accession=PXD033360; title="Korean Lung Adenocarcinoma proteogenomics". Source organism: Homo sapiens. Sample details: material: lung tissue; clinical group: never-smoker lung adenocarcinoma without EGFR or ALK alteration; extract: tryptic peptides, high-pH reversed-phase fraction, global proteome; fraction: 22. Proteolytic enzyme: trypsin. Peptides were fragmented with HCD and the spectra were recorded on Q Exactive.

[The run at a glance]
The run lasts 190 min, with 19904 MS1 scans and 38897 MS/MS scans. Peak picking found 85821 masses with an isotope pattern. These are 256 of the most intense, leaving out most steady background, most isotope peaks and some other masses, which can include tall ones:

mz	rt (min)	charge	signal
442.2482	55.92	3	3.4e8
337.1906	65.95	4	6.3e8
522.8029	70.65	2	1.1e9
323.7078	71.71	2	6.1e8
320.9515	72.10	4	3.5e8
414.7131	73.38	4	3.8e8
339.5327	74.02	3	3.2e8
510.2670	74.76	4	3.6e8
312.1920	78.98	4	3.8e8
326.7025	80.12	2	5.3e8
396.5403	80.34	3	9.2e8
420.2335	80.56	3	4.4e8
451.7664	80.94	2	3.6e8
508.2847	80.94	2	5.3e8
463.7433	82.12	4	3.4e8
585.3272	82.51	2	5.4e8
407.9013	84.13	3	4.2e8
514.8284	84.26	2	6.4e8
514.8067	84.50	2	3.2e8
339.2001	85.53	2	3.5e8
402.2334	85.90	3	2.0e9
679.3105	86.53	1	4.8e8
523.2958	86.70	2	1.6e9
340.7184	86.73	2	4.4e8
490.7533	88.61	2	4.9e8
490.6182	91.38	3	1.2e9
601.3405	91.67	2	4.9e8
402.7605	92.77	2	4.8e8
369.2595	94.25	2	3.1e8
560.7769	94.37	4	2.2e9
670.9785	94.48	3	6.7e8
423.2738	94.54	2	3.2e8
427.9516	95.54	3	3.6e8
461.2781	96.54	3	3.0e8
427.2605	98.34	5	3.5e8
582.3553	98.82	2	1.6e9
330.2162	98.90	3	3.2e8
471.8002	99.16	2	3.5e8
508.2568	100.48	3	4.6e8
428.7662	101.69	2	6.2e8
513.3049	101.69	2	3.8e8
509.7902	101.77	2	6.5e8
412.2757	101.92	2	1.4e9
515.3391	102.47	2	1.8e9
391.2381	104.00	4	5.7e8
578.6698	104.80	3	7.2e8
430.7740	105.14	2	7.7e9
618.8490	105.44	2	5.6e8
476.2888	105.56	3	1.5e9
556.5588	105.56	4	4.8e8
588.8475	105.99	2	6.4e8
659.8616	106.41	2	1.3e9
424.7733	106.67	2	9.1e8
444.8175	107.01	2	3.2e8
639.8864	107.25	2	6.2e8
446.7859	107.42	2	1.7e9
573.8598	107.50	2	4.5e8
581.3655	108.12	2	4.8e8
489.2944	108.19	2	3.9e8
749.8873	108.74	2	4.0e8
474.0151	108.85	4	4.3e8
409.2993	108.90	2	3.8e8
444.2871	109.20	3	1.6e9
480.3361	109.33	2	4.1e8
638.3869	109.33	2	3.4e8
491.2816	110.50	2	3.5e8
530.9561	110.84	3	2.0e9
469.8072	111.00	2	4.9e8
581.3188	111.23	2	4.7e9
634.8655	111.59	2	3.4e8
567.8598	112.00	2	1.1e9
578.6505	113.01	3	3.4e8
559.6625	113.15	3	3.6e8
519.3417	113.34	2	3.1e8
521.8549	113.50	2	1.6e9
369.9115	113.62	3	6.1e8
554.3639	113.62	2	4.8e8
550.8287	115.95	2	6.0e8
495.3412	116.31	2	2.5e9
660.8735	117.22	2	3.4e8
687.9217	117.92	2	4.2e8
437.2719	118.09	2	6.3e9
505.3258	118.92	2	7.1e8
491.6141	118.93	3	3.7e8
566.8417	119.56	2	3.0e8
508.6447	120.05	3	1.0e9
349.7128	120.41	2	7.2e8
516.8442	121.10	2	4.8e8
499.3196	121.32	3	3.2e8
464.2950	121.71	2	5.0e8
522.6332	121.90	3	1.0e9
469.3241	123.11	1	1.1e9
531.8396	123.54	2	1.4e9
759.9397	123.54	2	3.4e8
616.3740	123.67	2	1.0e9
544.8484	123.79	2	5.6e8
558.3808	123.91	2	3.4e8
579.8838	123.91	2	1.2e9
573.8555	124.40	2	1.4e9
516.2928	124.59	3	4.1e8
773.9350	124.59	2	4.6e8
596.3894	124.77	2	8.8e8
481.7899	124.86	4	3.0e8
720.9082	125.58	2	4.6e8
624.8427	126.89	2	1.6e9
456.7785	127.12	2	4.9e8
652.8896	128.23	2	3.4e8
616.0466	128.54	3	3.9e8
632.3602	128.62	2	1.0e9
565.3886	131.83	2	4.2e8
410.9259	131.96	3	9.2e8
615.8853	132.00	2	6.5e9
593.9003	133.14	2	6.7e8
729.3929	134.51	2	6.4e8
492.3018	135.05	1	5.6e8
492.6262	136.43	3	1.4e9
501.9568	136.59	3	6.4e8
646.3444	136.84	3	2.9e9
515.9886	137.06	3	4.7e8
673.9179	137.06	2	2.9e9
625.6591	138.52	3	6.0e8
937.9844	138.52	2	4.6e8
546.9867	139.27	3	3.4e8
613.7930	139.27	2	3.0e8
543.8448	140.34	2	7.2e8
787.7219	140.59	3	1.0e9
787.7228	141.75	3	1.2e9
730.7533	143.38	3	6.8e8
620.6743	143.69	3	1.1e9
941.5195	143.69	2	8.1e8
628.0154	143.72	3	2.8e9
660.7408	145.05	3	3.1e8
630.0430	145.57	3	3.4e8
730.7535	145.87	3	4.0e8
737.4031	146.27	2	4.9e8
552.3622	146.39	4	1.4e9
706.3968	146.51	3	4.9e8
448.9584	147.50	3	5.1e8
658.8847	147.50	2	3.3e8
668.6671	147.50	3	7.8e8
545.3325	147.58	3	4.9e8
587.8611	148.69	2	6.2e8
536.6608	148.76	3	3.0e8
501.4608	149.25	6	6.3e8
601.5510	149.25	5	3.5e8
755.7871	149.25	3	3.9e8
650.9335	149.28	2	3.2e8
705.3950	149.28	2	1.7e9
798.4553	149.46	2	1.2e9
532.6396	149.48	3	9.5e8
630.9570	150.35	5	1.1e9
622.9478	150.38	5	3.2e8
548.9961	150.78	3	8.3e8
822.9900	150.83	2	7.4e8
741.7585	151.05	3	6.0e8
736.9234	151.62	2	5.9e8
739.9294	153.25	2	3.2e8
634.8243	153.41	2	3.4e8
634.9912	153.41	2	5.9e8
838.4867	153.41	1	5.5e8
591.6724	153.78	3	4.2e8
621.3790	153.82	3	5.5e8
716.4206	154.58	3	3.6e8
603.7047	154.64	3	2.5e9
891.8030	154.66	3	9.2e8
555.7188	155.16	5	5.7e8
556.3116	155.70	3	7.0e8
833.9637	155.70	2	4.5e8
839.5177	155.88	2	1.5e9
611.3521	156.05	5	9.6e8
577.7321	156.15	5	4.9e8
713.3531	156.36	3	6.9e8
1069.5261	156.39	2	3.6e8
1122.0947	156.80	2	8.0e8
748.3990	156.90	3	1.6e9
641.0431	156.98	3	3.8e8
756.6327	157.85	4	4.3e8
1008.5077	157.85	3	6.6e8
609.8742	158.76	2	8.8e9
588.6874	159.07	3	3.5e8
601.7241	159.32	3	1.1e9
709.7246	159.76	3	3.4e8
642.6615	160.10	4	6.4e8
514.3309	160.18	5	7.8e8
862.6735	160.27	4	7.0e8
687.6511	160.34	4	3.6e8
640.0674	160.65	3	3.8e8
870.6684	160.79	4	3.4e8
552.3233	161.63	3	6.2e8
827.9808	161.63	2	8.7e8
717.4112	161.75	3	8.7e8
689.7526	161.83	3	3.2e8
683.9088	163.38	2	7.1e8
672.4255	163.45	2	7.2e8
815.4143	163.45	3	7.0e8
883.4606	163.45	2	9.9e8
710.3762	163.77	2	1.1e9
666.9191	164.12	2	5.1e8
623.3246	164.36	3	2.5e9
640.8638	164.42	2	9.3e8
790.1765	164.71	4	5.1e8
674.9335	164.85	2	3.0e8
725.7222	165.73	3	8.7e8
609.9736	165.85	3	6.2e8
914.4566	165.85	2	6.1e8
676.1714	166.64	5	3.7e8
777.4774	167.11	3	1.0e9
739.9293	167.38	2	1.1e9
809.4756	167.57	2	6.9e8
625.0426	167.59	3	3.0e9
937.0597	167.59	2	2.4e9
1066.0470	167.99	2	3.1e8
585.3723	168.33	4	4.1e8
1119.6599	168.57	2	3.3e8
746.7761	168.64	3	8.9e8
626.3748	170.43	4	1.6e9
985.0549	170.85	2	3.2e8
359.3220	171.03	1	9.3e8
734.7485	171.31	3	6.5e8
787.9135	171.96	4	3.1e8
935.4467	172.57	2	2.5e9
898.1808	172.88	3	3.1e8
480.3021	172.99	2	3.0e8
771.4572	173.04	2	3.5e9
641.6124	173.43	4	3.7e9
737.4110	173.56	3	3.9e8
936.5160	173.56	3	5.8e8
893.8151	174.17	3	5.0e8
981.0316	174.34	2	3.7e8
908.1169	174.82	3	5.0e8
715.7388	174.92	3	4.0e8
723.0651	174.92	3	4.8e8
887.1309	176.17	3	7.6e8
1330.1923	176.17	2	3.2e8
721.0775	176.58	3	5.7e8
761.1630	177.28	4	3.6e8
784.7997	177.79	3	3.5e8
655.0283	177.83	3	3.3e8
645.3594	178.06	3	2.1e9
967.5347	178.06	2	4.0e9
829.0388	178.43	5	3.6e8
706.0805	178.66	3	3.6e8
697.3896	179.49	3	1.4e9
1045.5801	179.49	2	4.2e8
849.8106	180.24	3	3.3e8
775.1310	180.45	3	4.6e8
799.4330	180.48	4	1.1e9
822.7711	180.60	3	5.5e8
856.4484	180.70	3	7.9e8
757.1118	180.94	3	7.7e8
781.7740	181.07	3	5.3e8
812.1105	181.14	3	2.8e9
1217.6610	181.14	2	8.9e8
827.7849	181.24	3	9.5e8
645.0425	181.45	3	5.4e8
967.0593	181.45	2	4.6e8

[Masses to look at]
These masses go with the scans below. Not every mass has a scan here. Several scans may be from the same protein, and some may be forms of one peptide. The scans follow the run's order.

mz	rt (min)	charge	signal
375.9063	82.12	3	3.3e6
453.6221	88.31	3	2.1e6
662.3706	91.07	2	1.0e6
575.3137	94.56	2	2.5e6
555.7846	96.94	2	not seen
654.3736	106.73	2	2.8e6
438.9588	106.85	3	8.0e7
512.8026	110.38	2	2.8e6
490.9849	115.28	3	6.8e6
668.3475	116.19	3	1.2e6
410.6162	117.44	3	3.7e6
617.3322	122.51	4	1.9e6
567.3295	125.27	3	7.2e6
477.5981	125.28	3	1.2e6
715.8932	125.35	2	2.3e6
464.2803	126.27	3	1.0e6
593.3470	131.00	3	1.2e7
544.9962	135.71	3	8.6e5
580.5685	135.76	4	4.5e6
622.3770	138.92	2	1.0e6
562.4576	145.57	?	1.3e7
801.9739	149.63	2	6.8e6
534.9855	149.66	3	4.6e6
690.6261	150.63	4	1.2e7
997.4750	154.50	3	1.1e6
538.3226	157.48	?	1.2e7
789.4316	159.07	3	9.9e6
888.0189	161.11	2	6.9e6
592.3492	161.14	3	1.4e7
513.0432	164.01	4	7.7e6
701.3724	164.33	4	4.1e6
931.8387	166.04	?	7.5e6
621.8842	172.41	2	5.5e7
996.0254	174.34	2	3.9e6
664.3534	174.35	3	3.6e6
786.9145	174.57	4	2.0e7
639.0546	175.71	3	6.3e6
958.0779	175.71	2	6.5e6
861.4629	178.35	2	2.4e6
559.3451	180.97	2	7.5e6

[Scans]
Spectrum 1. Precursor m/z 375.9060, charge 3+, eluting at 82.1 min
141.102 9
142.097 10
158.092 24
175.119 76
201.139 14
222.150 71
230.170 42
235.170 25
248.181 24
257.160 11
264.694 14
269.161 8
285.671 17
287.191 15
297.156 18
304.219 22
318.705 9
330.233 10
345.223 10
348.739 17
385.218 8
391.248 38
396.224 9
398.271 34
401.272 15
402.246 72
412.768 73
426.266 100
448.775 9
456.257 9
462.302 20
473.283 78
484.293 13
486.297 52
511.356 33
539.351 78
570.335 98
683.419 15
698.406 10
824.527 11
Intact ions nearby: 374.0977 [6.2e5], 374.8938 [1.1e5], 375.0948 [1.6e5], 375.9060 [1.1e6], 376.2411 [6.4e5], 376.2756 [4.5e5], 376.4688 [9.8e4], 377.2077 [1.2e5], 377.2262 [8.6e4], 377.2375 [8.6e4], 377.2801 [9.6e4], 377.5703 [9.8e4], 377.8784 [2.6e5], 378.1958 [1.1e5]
Match: (tmt)-GRLPAGAVR (confidence 99%)
Annotation:
175.119 → y1+
345.223 → y3+
402.246 → y4+
473.283 → y5+
570.335 → y6+
285.671 → y6++
683.419 → y7+
287.191 → b1+
222.150 → b2++
391.248 → b6++
158.092 → y1-NH3+
257.160 → y2-NH3+
385.218 → y4-NH3+
456.257 → y5-NH3+
426.266 → b2-NH3+
539.351 → b3-NH3+
318.705 → b4-NH3++
297.156 → internal PAGA
396.224 → internal PAGAV
230.170 → cleaved tag

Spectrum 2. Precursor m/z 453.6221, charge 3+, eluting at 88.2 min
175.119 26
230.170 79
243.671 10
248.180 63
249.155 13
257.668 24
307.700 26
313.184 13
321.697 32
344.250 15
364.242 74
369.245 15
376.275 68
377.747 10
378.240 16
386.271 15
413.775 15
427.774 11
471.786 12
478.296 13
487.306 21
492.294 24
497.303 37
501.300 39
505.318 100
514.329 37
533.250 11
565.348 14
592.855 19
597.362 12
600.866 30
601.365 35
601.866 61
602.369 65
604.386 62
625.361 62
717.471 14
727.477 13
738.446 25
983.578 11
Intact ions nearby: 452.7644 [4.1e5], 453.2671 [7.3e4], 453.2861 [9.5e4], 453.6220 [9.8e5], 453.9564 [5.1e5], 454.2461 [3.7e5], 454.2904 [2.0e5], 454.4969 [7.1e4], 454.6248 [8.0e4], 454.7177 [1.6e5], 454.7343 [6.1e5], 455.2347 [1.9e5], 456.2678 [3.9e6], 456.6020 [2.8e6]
Match: (tmt)-RQQLVEK(tmt) (confidence 99%)
Annotation:
376.275 → y1+
505.318 → y2+
604.386 → y3+
717.471 → y4+
386.271 → b1+
514.329 → b2+
257.668 → b2++
321.697 → b3++
378.240 → b4++
427.774 → b5++
983.578 → b6+
492.294 → b6++
487.306 → y2-H2O+
478.296 → y6-H2O++
497.303 → b2-NH3+
249.155 → b2-NH3++
625.361 → b3-NH3+
313.184 → b3-NH3++
738.446 → b4-NH3+
230.170 → cleaved tag

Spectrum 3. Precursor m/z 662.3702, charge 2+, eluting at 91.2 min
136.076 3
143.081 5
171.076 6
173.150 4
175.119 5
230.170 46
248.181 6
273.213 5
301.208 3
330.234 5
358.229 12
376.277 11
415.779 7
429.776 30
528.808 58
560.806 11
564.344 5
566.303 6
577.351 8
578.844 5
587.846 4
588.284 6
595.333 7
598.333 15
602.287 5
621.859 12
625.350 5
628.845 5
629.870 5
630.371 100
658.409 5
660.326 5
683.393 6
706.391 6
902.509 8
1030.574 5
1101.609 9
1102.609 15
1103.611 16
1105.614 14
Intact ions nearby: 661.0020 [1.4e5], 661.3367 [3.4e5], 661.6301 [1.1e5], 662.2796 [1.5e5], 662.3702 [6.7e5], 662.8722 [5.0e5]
Match: (tmt)-QM(ox)LESNK(tmt) (confidence 90%)
Annotation:
376.277 → y1+
577.351 → y3+
706.391 → y4+
358.229 → b1+
902.509 → y6-CH4SO+
683.393 → b4-CH4SO+
330.234 → a1+
630.371 → precursor-CH4SO++
230.170 → cleaved tag

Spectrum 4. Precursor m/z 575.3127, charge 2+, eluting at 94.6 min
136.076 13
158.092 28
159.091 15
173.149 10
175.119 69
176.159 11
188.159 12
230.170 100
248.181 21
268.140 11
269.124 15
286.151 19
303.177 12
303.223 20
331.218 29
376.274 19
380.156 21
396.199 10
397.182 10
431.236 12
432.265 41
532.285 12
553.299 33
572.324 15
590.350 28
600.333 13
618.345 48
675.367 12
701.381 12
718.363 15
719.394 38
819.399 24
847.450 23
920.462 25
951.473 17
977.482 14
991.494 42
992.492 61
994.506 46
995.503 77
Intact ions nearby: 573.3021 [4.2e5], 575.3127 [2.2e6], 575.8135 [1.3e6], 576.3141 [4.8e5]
Match: (tmt)-TTWTQQR (confidence 99%)
Annotation:
175.119 → y1+
303.177 → y2+
431.236 → y3+
532.285 → y4+
718.363 → y5+
331.218 → b1+
432.265 → b2+
618.345 → b3+
719.394 → b4+
847.450 → b5+
158.092 → y1-NH3+
286.151 → y2-NH3+
600.333 → b3-H2O+
701.381 → b4-H2O+
303.223 → a1+
590.350 → a3+
159.091 → Imm-W
230.170 → cleaved tag

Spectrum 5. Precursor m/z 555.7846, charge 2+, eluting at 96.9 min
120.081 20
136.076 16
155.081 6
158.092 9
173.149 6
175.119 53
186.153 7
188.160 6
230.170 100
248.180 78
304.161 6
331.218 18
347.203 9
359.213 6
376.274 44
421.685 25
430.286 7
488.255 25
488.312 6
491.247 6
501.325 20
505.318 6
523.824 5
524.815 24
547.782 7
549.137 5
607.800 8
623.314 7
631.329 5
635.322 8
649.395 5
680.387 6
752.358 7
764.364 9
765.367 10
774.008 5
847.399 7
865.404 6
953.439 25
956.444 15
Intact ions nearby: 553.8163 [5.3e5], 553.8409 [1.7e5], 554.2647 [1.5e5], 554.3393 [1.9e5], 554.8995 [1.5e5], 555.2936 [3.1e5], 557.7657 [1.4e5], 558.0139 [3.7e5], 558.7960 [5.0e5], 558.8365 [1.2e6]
Match: (tmt)-EEFETAR (confidence 99%)
Annotation:
175.119 → y1+
347.203 → y3+
623.314 → y5+
752.358 → y6+
359.213 → b1+
488.255 → b2+
635.322 → b3+
764.364 → b4+
158.092 → y1-NH3+
847.399 → b5-H2O+
331.218 → a1+
120.081 → Imm-F
230.170 → cleaved tag

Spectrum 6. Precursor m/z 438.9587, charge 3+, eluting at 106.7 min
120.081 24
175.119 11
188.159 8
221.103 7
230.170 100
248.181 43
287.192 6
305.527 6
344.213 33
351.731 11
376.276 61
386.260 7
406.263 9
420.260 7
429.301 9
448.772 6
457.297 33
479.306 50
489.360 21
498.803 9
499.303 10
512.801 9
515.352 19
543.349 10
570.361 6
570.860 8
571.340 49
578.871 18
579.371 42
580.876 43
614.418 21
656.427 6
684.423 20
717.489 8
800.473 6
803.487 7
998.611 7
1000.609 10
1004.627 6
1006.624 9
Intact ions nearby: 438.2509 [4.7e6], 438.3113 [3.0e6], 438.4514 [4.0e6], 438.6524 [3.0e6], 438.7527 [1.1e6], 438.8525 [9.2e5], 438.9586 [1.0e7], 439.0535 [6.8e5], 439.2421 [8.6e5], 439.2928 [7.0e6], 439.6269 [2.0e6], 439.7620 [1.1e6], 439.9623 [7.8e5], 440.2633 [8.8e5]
Match: (tmt)-NINIVRK(tmt) (confidence 98%)
Annotation:
376.276 → y1+
344.213 → b1+
457.297 → b2+
571.340 → b3+
684.423 → b4+
515.352 → y2-NH3+
614.418 → y3-NH3+
429.301 → a2+
543.349 → a3+
656.427 → a4+
230.170 → cleaved tag

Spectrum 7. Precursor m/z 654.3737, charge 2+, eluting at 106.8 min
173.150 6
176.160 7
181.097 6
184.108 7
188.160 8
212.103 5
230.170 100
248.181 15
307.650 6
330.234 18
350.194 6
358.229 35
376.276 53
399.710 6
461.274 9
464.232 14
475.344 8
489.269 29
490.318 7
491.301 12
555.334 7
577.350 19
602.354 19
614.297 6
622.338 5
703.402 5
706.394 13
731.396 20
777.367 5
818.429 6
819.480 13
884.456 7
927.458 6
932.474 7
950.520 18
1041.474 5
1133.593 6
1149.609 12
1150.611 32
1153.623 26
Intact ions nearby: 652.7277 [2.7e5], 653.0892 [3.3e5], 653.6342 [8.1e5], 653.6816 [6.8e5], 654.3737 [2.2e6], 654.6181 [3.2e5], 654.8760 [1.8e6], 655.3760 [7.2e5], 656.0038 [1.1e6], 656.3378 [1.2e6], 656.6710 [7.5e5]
Against scan 3, this peptide measures about 15.99 Da lighter. Recurring here: that scan's b1+, y1+, y3+ and y4+.
Match: (tmt)-QMLESNK(tmt) (confidence 99%)
Annotation:
376.276 → y1+
490.318 → y2+
577.350 → y3+
706.394 → y4+
819.480 → y5+
950.520 → y6+
358.229 → b1+
489.269 → b2+
602.354 → b3+
731.396 → b4+
818.429 → b5+
932.474 → b6+
330.234 → a1+
461.274 → a2+
703.402 → a4+
230.170 → cleaved tag

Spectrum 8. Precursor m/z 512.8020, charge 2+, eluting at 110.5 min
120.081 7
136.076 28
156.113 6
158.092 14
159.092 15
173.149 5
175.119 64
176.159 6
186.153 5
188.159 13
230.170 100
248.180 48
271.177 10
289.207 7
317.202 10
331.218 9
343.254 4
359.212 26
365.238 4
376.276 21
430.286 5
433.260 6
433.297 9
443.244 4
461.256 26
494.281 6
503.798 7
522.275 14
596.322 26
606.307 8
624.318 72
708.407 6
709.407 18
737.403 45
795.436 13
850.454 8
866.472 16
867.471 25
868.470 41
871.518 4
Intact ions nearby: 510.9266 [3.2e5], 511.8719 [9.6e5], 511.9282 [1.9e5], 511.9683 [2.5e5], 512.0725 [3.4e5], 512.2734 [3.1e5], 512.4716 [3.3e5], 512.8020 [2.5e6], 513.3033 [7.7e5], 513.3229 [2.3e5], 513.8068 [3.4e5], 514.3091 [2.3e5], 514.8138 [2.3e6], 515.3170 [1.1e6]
Match: (tmt)-SGSYLIR (confidence 98%)
Annotation:
175.119 → y1+
708.407 → y6+
317.202 → b1+
461.256 → b3+
624.318 → b4+
737.403 → b5+
158.092 → y1-NH3+
271.177 → y2-NH3+
443.244 → b3-H2O+
606.307 → b4-H2O+
289.207 → a1+
433.260 → a3+
596.322 → a4+
709.407 → a5+
503.798 → precursor-H2O++
136.076 → Imm-Y
230.170 → cleaved tag

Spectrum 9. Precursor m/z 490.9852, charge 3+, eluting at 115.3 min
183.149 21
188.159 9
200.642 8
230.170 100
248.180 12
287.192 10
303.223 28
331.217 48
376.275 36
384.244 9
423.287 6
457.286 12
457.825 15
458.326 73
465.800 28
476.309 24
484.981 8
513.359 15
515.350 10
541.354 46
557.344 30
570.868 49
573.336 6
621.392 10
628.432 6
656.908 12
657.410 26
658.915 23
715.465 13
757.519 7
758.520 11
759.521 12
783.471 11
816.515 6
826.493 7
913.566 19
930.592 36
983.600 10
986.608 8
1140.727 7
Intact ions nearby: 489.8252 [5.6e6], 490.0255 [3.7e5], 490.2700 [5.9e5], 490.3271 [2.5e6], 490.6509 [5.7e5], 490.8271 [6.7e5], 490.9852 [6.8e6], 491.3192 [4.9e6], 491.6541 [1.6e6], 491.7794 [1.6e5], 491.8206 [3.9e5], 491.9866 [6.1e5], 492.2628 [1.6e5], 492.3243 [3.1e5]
Match: (tmt)-TPIPTSLRK(tmt) (confidence 99%)
Annotation:
376.275 → y1+
930.592 → y6+
465.800 → y6++
1140.727 → y8+
570.868 → y8++
331.217 → b1+
541.354 → b3+
826.493 → b6+
515.350 → y2-NH3+
628.432 → y3-NH3+
715.465 → y4-NH3+
816.515 → y5-NH3+
913.566 → y6-NH3+
457.286 → y6-NH3++
303.223 → a1+
513.359 → a3+
484.981 → precursor-H2O+++
230.170 → cleaved tag

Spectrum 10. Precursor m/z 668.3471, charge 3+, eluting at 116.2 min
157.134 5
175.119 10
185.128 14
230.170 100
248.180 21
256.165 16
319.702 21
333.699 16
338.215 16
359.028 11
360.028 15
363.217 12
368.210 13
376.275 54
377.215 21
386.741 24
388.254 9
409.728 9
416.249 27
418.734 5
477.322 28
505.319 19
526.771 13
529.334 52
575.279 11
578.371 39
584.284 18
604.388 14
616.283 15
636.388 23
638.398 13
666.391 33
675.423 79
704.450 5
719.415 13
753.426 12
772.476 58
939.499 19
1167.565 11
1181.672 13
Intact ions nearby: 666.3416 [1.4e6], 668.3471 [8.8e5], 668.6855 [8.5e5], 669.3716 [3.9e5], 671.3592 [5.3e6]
Match: (tmt)-WLHSM(ox)TDDPPTTK(tmt) (confidence 99%)
Annotation:
376.275 → y1+
477.322 → y2+
578.371 → y3+
675.423 → y4+
338.215 → y4++
772.476 → y5+
386.741 → y5++
416.249 → b1+
529.334 → b2+
666.391 → b3+
333.699 → b3++
753.426 → b4+
377.215 → b4++
616.283 → b8++
368.210 → b4-H2O++
1167.565 → b8-CH4SO+
388.254 → a1+
638.398 → a3+
230.170 → cleaved tag

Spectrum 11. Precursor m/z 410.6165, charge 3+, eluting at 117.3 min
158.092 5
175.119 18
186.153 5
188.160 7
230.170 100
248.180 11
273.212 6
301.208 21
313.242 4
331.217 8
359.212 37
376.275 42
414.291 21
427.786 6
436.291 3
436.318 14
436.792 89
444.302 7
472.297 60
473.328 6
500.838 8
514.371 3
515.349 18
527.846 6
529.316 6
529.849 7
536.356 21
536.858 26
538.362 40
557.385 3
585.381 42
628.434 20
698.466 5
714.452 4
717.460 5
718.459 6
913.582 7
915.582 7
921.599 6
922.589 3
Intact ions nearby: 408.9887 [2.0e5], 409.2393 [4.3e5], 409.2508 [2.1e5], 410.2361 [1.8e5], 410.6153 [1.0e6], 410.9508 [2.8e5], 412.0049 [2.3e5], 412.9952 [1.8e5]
Match: (tmt)-TLLASILLR selected as M+1 (confidence 55%) / something unlisted (confidence 45%)
Annotation:
175.119 → y1+
514.371 → y4+
301.208 → y5++
331.217 → b1+
444.302 → b2+
557.385 → b3+
158.092 → y1-NH3+
230.170 → cleaved tag

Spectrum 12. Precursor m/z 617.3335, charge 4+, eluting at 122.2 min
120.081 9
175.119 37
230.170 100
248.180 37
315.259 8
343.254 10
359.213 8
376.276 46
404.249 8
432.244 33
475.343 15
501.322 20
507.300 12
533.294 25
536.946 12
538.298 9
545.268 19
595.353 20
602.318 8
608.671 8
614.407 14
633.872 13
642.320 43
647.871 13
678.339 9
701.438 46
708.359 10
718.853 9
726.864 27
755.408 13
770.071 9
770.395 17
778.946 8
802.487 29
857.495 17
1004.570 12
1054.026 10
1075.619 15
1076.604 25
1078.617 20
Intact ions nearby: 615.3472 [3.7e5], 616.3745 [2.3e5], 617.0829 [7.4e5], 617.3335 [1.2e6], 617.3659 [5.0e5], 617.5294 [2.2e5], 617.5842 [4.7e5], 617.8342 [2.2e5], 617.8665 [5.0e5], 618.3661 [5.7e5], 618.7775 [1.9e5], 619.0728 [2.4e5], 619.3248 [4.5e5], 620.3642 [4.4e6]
Match: (tmt)-IGTLQDRPPSPFREPPGSER selected as M+1 (confidence 99%)
Annotation:
175.119 → y1+
545.268 → y5+
642.320 → y6+
678.339 → y12++
726.864 → y13++
536.946 → y14+++
708.359 → y19+++
343.254 → b1+
501.322 → b3+
614.407 → b4+
857.495 → b6+
507.300 → b7++
647.871 → b10++
608.671 → b14+++
595.353 → b9-H2O++
315.259 → a1+
120.081 → Imm-F
230.170 → cleaved tag

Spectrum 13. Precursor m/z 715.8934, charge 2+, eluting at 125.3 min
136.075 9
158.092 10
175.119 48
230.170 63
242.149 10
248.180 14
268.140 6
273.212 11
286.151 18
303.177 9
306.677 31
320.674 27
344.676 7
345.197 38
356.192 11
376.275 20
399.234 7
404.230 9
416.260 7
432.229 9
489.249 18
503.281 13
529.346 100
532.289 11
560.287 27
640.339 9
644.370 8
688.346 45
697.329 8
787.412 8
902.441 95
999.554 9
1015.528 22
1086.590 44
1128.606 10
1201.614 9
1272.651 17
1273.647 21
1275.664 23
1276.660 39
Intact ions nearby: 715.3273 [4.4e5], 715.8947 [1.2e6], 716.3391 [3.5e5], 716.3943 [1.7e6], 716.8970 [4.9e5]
Match: (tmt)-DSGAQVDLLQR (confidence 99%)
Annotation:
175.119 → y1+
303.177 → y2+
416.260 → y3+
529.346 → y4+
644.370 → y5+
999.554 → y9+
1086.590 → y10+
345.197 → b1+
432.229 → b2+
489.249 → b3+
560.287 → b4+
688.346 → b5+
787.412 → b6+
902.441 → b7+
1015.528 → b8+
1128.606 → b9+
158.092 → y1-NH3+
286.151 → y2-NH3+
399.234 → y3-NH3+
404.230 → a2+
532.289 → a4+
242.149 → internal LQ
356.192 → internal GAQV
230.170 → cleaved tag

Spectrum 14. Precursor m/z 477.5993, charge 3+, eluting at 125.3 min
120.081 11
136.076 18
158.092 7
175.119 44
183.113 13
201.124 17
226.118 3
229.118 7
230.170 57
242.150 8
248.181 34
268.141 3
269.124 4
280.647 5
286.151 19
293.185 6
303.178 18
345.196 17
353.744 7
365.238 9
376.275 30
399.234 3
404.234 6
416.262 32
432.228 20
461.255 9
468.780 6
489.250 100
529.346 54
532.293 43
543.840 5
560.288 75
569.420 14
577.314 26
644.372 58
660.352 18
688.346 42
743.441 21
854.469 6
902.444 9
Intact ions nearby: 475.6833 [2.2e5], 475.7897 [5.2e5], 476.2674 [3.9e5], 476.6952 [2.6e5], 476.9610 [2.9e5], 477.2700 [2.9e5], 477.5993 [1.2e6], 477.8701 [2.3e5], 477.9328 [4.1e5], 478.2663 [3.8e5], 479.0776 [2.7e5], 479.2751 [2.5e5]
The same neutral mass as scan 13, in a different charge state and at about the same time. Recurring here: scan 13's b4+, b5+, b7+, y1+, y2+, y3+, y4+ and y5+.
Match: (tmt)-DSGAQVDLLQR (confidence 99%)
Annotation:
175.119 → y1+
303.178 → y2+
416.262 → y3+
529.346 → y4+
644.372 → y5+
743.441 → y6+
345.196 → b1+
432.228 → b2+
489.250 → b3+
560.288 → b4+
688.346 → b5+
902.444 → b7+
158.092 → y1-NH3+
286.151 → y2-NH3+
399.234 → y3-NH3+
854.469 → y7-NH3+
404.234 → a2+
461.255 → a3+
532.293 → a4+
660.352 → a5+
201.124 → internal DL-CO
229.118 → internal DL
242.150 → internal LQ
230.170 → cleaved tag

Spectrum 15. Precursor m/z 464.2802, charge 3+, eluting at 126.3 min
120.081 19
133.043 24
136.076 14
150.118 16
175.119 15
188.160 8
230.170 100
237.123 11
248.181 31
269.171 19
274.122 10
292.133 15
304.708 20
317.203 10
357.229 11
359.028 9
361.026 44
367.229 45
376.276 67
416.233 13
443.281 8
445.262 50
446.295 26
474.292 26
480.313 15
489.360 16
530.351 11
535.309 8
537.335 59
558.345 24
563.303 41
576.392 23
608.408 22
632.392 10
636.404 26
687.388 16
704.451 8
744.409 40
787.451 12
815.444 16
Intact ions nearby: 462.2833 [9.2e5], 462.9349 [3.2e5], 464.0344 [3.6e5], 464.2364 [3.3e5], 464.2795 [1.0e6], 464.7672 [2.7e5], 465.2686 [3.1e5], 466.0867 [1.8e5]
Match: (tmt)-SQLEGALSK(tmt) (confidence 98%)
Annotation:
376.276 → y1+
576.392 → y3+
704.451 → y5+
317.203 → b1+
445.262 → b2+
558.345 → b3+
687.388 → b4+
744.409 → b5+
815.444 → b6+
530.351 → a3+
787.451 → a6+
230.170 → cleaved tag

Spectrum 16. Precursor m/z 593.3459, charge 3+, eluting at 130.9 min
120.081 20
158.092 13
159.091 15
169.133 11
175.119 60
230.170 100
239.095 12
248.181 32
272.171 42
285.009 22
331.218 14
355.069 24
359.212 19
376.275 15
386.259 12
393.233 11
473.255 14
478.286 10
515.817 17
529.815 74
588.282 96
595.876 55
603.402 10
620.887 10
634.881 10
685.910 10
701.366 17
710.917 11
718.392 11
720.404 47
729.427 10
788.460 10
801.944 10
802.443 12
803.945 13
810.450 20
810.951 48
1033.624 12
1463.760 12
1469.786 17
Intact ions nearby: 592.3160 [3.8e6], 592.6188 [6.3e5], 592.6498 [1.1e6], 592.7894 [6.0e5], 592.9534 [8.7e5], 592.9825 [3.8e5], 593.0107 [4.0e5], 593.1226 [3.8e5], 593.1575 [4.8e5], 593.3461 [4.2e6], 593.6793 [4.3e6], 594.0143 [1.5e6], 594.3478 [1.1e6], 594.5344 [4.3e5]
Match: (tmt)-ENDIK(tmt)PLTSFR (confidence 99%)
Annotation:
175.119 → y1+
720.404 → y6+
595.876 → y8++
359.212 → b1+
473.255 → b2+
588.282 → b3+
701.366 → b4+
529.815 → b5++
634.881 → b7++
158.092 → y1-NH3+
331.218 → a1+
120.081 → Imm-F
230.170 → cleaved tag

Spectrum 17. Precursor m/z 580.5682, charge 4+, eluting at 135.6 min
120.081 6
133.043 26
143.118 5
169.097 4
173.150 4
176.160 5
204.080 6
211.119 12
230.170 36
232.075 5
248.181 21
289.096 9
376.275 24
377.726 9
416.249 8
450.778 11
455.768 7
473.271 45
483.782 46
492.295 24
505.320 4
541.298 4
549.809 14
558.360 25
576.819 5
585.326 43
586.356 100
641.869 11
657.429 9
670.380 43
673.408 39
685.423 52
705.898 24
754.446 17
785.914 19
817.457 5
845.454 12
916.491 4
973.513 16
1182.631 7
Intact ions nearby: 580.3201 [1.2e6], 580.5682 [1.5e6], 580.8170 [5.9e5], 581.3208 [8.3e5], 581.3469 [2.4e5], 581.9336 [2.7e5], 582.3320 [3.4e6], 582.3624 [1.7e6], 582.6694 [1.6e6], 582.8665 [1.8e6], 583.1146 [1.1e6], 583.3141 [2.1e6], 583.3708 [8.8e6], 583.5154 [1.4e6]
Match: (tmt)-WGLVC(cam)AGLADM(ox)ARPAEK(tmt) (confidence 90%)
Annotation:
376.275 → y1+
505.320 → y2+
673.408 → y4+
450.778 → y6++
416.249 → b1+
473.271 → b2+
586.356 → b3+
685.423 → b4+
845.454 → b5+
916.491 → b6+
973.513 → b7+
558.360 → a3+
657.429 → a4+
817.457 → a5+
169.097 → internal PA
204.080 → internal C(cam)A-CO
232.075 → internal C(cam)A
289.096 → internal C(cam)AG
133.043 → Imm-C(cam)
230.170 → cleaved tag

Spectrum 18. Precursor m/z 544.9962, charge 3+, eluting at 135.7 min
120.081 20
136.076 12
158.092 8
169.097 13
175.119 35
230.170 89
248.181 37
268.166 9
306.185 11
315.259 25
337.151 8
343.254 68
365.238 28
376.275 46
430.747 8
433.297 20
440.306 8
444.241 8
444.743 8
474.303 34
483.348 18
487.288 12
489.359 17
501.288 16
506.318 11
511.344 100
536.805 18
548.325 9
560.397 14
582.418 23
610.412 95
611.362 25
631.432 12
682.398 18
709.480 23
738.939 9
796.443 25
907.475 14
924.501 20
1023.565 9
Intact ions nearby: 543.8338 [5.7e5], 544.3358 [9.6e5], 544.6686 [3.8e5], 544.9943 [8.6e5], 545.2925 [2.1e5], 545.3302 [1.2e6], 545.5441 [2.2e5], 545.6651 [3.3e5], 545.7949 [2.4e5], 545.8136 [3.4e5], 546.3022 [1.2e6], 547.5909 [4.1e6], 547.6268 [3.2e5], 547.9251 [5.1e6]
Match: (tmt)-LPAVVQNAHSLVR (confidence 99%)
Annotation:
175.119 → y1+
474.303 → y4+
611.362 → y5+
306.185 → y5++
682.398 → y6+
796.443 → y7+
924.501 → y8+
1023.565 → y9+
343.254 → b1+
440.306 → b2+
511.344 → b3+
610.412 → b4+
709.480 → b5+
158.092 → y1-NH3+
907.475 → y8-NH3+
315.259 → a1+
483.348 → a3+
582.418 → a4+
169.097 → internal PA
268.166 → internal PAV
230.170 → cleaved tag

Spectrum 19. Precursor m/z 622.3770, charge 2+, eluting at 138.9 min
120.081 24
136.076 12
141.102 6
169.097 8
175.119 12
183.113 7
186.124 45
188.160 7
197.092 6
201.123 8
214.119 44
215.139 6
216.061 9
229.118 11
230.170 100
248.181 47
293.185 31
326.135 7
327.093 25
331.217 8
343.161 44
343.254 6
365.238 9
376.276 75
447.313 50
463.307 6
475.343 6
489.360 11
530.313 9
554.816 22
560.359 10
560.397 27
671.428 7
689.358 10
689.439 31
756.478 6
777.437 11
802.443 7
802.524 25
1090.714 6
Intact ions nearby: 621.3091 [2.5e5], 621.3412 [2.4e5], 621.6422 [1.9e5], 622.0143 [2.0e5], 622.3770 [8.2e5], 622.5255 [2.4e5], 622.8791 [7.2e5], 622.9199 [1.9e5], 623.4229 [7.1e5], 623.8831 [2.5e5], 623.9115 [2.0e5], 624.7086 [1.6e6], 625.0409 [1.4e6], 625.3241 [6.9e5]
Match: NVEVIELAK(tmt) (confidence 99%)
Annotation:
376.276 → y1+
447.313 → y2+
560.397 → y3+
689.439 → y4+
802.524 → y5+
214.119 → b2+
343.161 → b3+
671.428 → y4-H2O+
197.092 → b2-NH3+
326.135 → b3-NH3+
186.124 → a2+
201.123 → internal VE-CO
229.118 → internal VE
230.170 → cleaved tag

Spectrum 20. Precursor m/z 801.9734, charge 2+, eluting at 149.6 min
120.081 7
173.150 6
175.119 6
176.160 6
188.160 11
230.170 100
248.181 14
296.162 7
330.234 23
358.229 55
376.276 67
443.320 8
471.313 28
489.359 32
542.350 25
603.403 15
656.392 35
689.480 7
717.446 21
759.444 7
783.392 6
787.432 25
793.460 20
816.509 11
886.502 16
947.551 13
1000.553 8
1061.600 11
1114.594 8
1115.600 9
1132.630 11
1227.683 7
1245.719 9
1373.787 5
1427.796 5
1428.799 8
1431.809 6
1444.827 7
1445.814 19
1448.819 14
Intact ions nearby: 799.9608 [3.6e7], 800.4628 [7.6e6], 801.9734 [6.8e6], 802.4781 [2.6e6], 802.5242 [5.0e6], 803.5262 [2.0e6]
Match: (tmt)-QLANMVNNLK(tmt) (confidence 99%)
Annotation:
376.276 → y1+
489.359 → y2+
603.403 → y3+
717.446 → y4+
816.509 → y5+
947.551 → y6+
1061.600 → y7+
1132.630 → y8+
1245.719 → y9+
358.229 → b1+
471.313 → b2+
542.350 → b3+
656.392 → b4+
787.432 → b5+
886.502 → b6+
1000.553 → b7+
1114.594 → b8+
1227.683 → b9+
1115.600 → y8-NH3+
330.234 → a1+
443.320 → a2+
759.444 → a5+
793.460 → precursor-NH3++
230.170 → cleaved tag

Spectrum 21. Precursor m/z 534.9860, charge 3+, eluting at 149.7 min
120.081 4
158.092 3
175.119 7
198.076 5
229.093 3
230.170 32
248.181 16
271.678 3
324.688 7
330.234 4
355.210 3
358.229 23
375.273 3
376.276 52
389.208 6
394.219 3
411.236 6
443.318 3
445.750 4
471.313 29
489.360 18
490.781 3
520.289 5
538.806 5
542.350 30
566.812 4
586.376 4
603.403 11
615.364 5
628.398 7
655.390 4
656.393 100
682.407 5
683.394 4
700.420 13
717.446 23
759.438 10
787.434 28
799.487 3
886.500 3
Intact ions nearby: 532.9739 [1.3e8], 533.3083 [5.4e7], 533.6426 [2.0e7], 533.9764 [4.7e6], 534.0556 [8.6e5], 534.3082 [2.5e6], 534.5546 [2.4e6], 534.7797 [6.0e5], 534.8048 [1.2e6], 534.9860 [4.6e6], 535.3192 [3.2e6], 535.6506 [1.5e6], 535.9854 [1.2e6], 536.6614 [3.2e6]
Same neutral mass as scan 20, at another charge and at about the same time. Shared peaks include scan 20's b3+, b4+, b5+, b6+, y1+, y2+, y3+ and y4+.
Match: (tmt)-QLANMVNNLK(tmt) (confidence 99%)
Annotation:
376.276 → y1+
489.360 → y2+
603.403 → y3+
717.446 → y4+
358.229 → b1+
471.313 → b2+
542.350 → b3+
656.393 → b4+
787.434 → b5+
886.500 → b6+
586.376 → y3-NH3+
700.420 → y4-NH3+
799.487 → y5-NH3+
330.234 → a1+
443.318 → a2+
628.398 → a4+
759.438 → a5+
229.093 → internal NN
230.170 → cleaved tag

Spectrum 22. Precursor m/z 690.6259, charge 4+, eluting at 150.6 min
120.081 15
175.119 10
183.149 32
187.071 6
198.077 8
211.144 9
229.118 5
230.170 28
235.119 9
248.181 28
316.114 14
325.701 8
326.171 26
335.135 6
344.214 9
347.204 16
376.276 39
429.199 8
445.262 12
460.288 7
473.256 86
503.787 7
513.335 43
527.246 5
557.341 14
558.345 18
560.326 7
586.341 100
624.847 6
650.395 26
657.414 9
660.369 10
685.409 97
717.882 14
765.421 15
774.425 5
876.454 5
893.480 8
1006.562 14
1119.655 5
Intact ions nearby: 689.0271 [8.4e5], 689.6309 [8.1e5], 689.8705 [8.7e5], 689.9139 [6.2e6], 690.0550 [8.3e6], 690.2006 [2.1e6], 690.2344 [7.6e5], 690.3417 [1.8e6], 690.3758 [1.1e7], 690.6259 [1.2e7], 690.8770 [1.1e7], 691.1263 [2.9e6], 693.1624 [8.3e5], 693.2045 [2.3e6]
Match: (tmt)-NEIVPIDSNLDAEILQDHHK(tmt) selected as M+1 (confidence 98%)
Annotation:
376.276 → y1+
513.335 → y2+
650.395 → y3+
325.701 → y3++
765.421 → y4+
893.480 → y5+
1006.562 → y6+
503.787 → y6++
1119.655 → y7+
560.326 → y7++
624.847 → y8++
660.369 → y9++
717.882 → y10++
774.425 → y11++
344.214 → b1+
473.256 → b2+
586.341 → b3+
685.409 → b4+
876.454 → y5-NH3+
445.262 → a2+
558.345 → a3+
657.414 → a4+
183.149 → internal PI-CO
187.071 → internal DA
211.144 → internal PI
229.118 → internal ID
316.114 → internal DAE
326.171 → internal PID
429.199 → internal LDAE
527.246 → internal PIDSN
230.170 → cleaved tag

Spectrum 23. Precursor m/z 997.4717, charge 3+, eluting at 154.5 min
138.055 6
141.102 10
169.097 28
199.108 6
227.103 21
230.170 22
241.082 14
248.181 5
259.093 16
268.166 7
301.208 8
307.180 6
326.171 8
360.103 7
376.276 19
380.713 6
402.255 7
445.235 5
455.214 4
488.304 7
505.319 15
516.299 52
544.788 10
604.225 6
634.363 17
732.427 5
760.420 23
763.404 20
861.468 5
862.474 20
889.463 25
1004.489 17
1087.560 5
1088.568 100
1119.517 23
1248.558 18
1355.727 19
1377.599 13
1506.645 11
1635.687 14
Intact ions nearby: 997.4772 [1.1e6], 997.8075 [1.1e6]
Match: (tmt)-ATNPFEDDEEEEPAVPEVEEEK(tmt) (confidence 99%)
Annotation:
376.276 → y1+
505.319 → y2+
634.363 → y3+
763.404 → y4+
862.474 → y5+
1088.568 → y7+
544.788 → y7++
1355.727 → y10+
301.208 → b1+
402.255 → b2+
516.299 → b3+
760.420 → b5+
889.463 → b6+
1004.489 → b7+
1119.517 → b8+
1248.558 → b9+
1377.599 → b10+
1506.645 → b11+
1635.687 → b12+
488.304 → a3+
732.427 → a5+
861.468 → a6+
141.102 → internal PA-CO
169.097 → internal PA
199.108 → internal EP-CO
227.103 → internal EP
241.082 → internal EE-H2O
259.093 → internal EE
268.166 → internal PAV
326.171 → internal VPE
360.103 → internal EDD
455.214 → internal PEVE
604.225 → internal PFEDD
230.170 → cleaved tag

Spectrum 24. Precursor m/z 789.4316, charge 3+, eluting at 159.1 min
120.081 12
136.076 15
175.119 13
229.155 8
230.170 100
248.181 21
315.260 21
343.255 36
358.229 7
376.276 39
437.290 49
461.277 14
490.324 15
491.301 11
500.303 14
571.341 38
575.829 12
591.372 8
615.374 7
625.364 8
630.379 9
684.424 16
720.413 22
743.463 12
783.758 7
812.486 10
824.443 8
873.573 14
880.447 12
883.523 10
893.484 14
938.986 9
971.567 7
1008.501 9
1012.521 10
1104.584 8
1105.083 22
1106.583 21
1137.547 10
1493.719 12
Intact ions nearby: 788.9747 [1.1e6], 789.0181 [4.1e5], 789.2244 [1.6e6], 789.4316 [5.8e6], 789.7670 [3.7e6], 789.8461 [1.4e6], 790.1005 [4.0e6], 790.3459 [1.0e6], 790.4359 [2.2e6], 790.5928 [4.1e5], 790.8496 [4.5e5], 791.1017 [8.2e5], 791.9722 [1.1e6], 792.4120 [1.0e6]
Match: (tmt)-LFTEC(cam)QEQLDILRDK(tmt) (confidence 99%)
Annotation:
376.276 → y1+
491.301 → y2+
873.573 → y5+
437.290 → y5++
615.374 → y8++
938.986 → y13++
1012.521 → y14++
343.255 → b1+
490.324 → b2+
591.372 → b3+
720.413 → b4+
880.447 → b5+
1008.501 → b6+
1137.547 → b7+
1493.719 → b10+
630.379 → y3-NH3+
743.463 → y4-NH3+
971.567 → y6-NH3+
315.260 → a1+
783.758 → precursor-NH3+++
120.081 → Imm-F
230.170 → cleaved tag

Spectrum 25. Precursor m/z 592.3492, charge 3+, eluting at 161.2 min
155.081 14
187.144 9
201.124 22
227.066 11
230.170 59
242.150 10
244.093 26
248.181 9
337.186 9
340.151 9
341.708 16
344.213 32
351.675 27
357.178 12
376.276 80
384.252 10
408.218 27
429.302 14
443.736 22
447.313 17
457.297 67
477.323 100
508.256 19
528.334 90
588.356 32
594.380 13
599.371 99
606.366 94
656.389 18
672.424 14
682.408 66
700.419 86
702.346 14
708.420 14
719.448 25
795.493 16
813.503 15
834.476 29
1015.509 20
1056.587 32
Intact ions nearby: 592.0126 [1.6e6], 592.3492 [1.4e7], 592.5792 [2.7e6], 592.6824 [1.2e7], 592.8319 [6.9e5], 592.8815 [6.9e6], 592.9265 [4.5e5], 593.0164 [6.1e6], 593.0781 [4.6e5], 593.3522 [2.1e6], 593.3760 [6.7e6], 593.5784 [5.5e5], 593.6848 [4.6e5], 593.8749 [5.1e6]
Match: (tmt)-NLAATLQDIETK(tmt) (confidence 99%)
Annotation:
376.276 → y1+
477.323 → y2+
606.366 → y3+
719.448 → y4+
834.476 → y5+
344.213 → b1+
457.297 → b2+
528.334 → b3+
599.371 → b4+
700.419 → b5+
813.503 → b6+
1056.587 → b8+
588.356 → y3-H2O+
682.408 → b5-H2O+
795.493 → b6-H2O+
429.302 → a2+
672.424 → a5+
242.150 → internal LQ
244.093 → internal QD
357.178 → internal LQD
230.170 → cleaved tag

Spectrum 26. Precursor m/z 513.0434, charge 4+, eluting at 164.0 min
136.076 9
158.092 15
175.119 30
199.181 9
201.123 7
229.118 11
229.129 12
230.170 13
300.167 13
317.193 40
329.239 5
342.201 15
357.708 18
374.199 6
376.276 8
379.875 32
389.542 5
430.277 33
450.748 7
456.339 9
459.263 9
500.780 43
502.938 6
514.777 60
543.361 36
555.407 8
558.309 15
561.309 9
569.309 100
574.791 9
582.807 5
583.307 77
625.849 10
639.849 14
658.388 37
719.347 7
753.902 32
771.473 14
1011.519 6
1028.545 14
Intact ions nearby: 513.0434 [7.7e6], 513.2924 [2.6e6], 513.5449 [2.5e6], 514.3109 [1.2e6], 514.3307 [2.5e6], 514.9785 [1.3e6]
Match: (tmt)-VNDRWQHLLDLIAAR (confidence 99%)
Annotation:
175.119 → y1+
317.193 → y3+
430.277 → y4+
543.361 → y5+
658.388 → y6+
771.473 → y7+
329.239 → b1+
558.309 → b3+
357.708 → b4++
450.748 → b5++
1028.545 → b6+
514.777 → b6++
583.307 → b7++
639.849 → b8++
753.902 → b10++
502.938 → b10+++
158.092 → y1-NH3+
229.129 → y2-NH3+
300.167 → y3-NH3+
1011.519 → b6-NH3+
574.791 → b7-NH3++
201.123 → internal LD-CO
229.118 → internal LD
342.201 → internal LLD
230.170 → cleaved tag

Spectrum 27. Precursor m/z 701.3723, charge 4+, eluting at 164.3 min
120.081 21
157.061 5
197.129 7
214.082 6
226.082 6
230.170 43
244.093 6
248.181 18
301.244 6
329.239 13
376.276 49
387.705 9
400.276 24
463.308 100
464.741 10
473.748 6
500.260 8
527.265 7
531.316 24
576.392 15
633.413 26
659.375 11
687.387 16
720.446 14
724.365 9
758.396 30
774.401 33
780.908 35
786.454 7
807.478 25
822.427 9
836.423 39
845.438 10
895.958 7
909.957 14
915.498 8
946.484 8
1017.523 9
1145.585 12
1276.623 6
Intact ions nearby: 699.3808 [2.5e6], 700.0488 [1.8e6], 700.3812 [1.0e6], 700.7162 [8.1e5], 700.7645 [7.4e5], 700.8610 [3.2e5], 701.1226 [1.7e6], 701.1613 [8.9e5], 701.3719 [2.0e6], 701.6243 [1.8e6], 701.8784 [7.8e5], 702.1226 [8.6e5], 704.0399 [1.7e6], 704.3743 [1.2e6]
Match: (tmt)-VAMQDATAQMAM(ox)LQFISSGLSK(tmt) (confidence 90%) / (tmt)-VAMQDATAQM(ox)AMLQFISSGLSK(tmt) (confidence 10%)
Positional isomers that this scan does not fully resolve.
Annotation, assuming the first:
376.276 → y1+
463.308 → y2+
576.392 → y3+
633.413 → y4+
720.446 → y5+
807.478 → y6+
329.239 → b1+
400.276 → b2+
531.316 → b3+
659.375 → b4+
774.401 → b5+
845.438 → b6+
946.484 → b7+
1017.523 → b8+
1145.585 → b9+
1276.623 → b10+
301.244 → a1+
244.093 → internal QD
120.081 → Imm-F
230.170 → cleaved tag

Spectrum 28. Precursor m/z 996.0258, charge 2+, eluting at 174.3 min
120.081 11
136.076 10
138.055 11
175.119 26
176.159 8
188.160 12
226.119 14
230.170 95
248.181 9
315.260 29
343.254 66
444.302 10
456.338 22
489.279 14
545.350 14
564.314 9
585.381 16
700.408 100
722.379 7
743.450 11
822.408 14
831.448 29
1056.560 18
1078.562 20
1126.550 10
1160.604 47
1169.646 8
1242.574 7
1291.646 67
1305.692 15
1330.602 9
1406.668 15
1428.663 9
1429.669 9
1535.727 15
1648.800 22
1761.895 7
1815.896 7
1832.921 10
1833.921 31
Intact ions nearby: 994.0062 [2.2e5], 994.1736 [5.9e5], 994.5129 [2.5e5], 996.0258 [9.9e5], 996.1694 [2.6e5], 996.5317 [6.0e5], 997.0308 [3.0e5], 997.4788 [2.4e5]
Match: (tmt)-LLEDMPQIFGEQVSR (confidence 99%)
Annotation:
175.119 → y1+
489.279 → y4+
822.408 → y7+
1160.604 → y10+
1291.646 → y11+
1406.668 → y12+
1535.727 → y13+
1648.800 → y14+
343.254 → b1+
456.338 → b2+
585.381 → b3+
700.408 → b4+
831.448 → b5+
1056.560 → b7+
1169.646 → b8+
315.260 → a1+
226.119 → internal PQ
120.081 → Imm-F
230.170 → cleaved tag

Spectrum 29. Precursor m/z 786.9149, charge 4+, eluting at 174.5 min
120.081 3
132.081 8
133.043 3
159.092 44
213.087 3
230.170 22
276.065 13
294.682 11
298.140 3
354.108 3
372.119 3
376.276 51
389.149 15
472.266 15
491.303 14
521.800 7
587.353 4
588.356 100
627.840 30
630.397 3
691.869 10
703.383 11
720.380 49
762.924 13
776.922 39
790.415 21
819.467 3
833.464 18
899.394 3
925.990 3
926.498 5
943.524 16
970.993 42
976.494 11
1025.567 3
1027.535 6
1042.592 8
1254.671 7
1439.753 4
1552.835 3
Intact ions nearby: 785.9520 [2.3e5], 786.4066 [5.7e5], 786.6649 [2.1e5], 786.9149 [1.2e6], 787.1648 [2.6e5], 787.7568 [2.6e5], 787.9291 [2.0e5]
Match: (tmt)-IMRPTDVPDQGLLC(cam)DLLWSDPDK(tmt) selected as M+2 (confidence 99%)
Annotation:
376.276 → y1+
491.303 → y2+
588.356 → y3+
294.682 → y3++
703.383 → y4+
790.415 → y5+
976.494 → y6+
630.397 → b3+
943.524 → b6+
472.266 → b6++
1042.592 → b7+
521.800 → b7++
1254.671 → b9+
627.840 → b9++
691.869 → b10++
1439.753 → b11+
720.380 → b11++
1552.835 → b12+
776.922 → b12++
833.464 → b13++
970.993 → b15++
1027.535 → b16++
926.498 → b6-NH3+
1025.567 → b7-NH3+
213.087 → internal PD
276.065 → internal C(cam)D
389.149 → internal LC(cam)D
133.043 → Imm-C(cam)
159.092 → Imm-W
230.170 → cleaved tag

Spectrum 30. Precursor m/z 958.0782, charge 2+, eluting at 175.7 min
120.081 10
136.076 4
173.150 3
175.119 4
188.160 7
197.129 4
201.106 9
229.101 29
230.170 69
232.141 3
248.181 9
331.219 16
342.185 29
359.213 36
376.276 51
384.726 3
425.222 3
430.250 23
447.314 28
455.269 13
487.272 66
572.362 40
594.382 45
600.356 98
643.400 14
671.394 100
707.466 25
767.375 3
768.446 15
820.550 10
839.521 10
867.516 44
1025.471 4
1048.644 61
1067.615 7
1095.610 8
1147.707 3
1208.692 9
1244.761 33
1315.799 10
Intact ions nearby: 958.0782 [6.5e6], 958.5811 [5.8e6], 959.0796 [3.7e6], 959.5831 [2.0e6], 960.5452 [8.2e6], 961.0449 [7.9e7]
Match: (tmt)-EAGLAPVPMIIFAK(tmt) (confidence 99%)
Annotation:
376.276 → y1+
447.314 → y2+
594.382 → y3+
707.466 → y4+
820.550 → y5+
1048.644 → y7+
1147.707 → y8+
1244.761 → y9+
1315.799 → y10+
359.213 → b1+
430.250 → b2+
487.272 → b3+
600.356 → b4+
671.394 → b5+
768.446 → b6+
867.516 → b7+
1095.610 → b9+
1208.692 → b10+
331.219 → a1+
572.362 → a4+
643.400 → a5+
839.521 → a7+
1067.615 → a9+
197.129 → internal PV
201.106 → internal PM-CO
229.101 → internal PM
342.185 → internal PMI
425.222 → internal PVPM
455.269 → internal PMII
120.081 → Imm-F
230.170 → cleaved tag

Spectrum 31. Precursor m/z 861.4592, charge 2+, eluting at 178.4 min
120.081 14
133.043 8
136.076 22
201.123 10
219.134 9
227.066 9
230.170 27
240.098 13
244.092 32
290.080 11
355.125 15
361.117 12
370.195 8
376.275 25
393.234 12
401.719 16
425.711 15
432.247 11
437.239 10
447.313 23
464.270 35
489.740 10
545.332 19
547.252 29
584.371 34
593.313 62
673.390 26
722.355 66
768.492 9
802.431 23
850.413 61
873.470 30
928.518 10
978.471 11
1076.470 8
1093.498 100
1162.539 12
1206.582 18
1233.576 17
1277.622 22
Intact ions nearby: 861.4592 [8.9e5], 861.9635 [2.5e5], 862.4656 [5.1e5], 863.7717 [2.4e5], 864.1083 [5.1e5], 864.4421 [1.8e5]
Match: (tmt)-YAEEQQDLALLSI (confidence 99%)
Annotation:
219.134 → y2+
393.234 → b1+
464.270 → b2+
593.313 → b3+
722.355 → b4+
850.413 → b5+
978.471 → b6+
1093.498 → b7+
1206.582 → b8+
1277.622 → b9+
201.123 → y2-H2O+
1076.470 → b7-NH3+
244.092 → internal QD
136.076 → Imm-Y
230.170 → cleaved tag

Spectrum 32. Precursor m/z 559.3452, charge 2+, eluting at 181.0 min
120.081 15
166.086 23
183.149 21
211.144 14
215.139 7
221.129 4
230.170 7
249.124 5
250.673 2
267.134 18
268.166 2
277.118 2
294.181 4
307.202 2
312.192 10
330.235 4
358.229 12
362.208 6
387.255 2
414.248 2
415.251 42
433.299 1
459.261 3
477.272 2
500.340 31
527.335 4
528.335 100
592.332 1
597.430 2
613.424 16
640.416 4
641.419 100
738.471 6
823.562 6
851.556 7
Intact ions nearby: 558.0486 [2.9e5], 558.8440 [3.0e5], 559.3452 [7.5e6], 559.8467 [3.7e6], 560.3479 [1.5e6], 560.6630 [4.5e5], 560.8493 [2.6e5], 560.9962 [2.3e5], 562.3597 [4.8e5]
Match: (tmt)-QGLLPLTF (confidence 99%)
Annotation:
166.086 → y1+
267.134 → y2+
477.272 → y4+
358.229 → b1+
415.251 → b2+
528.335 → b3+
641.419 → b4+
738.471 → b5+
851.556 → b6+
249.124 → y2-H2O+
362.208 → y3-H2O+
459.261 → y4-H2O+
330.235 → a1+
387.255 → a2+
500.340 → a3+
613.424 → a4+
823.562 → a6+
183.149 → internal LP-CO
211.144 → internal LP
215.139 → internal LT
294.181 → internal PLT-H2O
312.192 → internal PLT
120.081 → Imm-F
230.170 → cleaved tag

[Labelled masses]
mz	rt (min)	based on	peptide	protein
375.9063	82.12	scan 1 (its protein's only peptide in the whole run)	(tmt)-GRLPAGAVR	CIT (rests on one peptide)
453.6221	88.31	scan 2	(tmt)-RQQLVEK(tmt)	PHLDB1
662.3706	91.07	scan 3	(tmt)-QM(ox)LESNK(tmt)	AP3B1
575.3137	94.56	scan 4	(tmt)-TTWTQQR	SYNE1
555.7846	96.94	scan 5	(tmt)-EEFETAR	SYNE1
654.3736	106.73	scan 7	(tmt)-QMLESNK(tmt)	AP3B1
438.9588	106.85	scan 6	(tmt)-NINIVRK(tmt)	ACO2
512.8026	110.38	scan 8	(tmt)-SGSYLIR	RASA1
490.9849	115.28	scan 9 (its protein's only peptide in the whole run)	(tmt)-TPIPTSLRK(tmt)	MRPL14 (rests on one peptide)
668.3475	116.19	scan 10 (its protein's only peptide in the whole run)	(tmt)-WLHSM(ox)TDDPPTTK(tmt)	NDUFA12 (rests on one peptide)
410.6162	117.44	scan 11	(tmt)-TLLASILLR selected as M+1 (uncertain)	RASA1, if the peptide is right
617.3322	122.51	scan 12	(tmt)-IGTLQDRPPSPFREPPGSER selected as M+1	PHLDB1
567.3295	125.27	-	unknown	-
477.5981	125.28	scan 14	(tmt)-DSGAQVDLLQR	SYNE1
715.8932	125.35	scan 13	(tmt)-DSGAQVDLLQR	SYNE1
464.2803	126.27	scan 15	(tmt)-SQLEGALSK(tmt)	SYNE1
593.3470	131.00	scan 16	(tmt)-ENDIK(tmt)PLTSFR	LBR
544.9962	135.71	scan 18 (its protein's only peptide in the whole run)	(tmt)-LPAVVQNAHSLVR	FCSK (rests on one peptide)
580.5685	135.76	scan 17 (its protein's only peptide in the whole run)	(tmt)-WGLVC(cam)AGLADM(ox)ARPAEK(tmt)	MPC2 (rests on one peptide)
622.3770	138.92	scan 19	NVEVIELAK(tmt)	AP3B1
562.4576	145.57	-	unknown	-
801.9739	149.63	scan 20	(tmt)-QLANMVNNLK(tmt)	TRIM21
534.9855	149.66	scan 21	(tmt)-QLANMVNNLK(tmt)	TRIM21
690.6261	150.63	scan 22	(tmt)-NEIVPIDSNLDAEILQDHHK(tmt) selected as M+1	SYNE1
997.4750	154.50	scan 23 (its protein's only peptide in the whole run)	(tmt)-ATNPFEDDEEEEPAVPEVEEEK(tmt)	EXOC8 (rests on one peptide)
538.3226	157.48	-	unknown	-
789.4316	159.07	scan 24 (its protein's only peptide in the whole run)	(tmt)-LFTEC(cam)QEQLDILRDK(tmt)	HIRA (rests on one peptide)
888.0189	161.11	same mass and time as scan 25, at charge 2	(tmt)-NLAATLQDIETK(tmt)	PHLDB1
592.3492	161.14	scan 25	(tmt)-NLAATLQDIETK(tmt)	PHLDB1
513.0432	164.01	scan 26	(tmt)-VNDRWQHLLDLIAAR	SYNE1
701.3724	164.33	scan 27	(tmt)-VAMQDATAQMAM(ox)LQFISSGLSK(tmt) (site uncertain)	ACO2
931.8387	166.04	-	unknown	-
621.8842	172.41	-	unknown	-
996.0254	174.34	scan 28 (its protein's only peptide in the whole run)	(tmt)-LLEDMPQIFGEQVSR	KCTD14 (rests on one peptide)
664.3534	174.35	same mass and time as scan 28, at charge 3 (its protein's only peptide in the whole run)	(tmt)-LLEDMPQIFGEQVSR	KCTD14 (rests on one peptide)
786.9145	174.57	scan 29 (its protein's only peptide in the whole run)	(tmt)-IMRPTDVPDQGLLC(cam)DLLWSDPDK(tmt) selected as M+2	PPP1CA (or a close relative) (rests on one peptide)
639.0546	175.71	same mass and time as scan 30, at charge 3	(tmt)-EAGLAPVPMIIFAK(tmt)	UROD
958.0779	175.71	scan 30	(tmt)-EAGLAPVPMIIFAK(tmt)	UROD
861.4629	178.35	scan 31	(tmt)-YAEEQQDLALLSI	AP3B1 (or a close relative)
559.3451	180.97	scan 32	(tmt)-QGLLPLTF	ACO2

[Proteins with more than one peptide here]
- Scans 2, 12 and 25: 3 peptides of Pleckstrin homology-like domain family B member 1 (PHLDB1, Q86UU1). These scans cover residues 395-414, 1021-1032 and 1201-1207 of its 1377 residues.
- Scans 3, 7, 19 and 31: 3 peptides of AP-3 complex subunit beta-1 (AP3B1, O00203). These scans cover residues 49-55, 105-117 and 650-658 of its 1094 residues. 1 of the peptides could also come from a close relative.
- Scans 4, 5, 13, 14, 15, 22 and 26: 6 peptides of Nesprin-1 (SYNE1, Q8NF91). These scans cover residues 3382-3390, 5088-5098, 6221-6227, 7862-7876, 8111-8117 and 8574-8593 of its 8797 residues.
- Scans 6, 27 and 32: 3 peptides of Aconitate hydratase, mitochondrial (ACO2, Q99798). These scans cover residues 51-57, 96-117 and 702-709 of its 780 residues.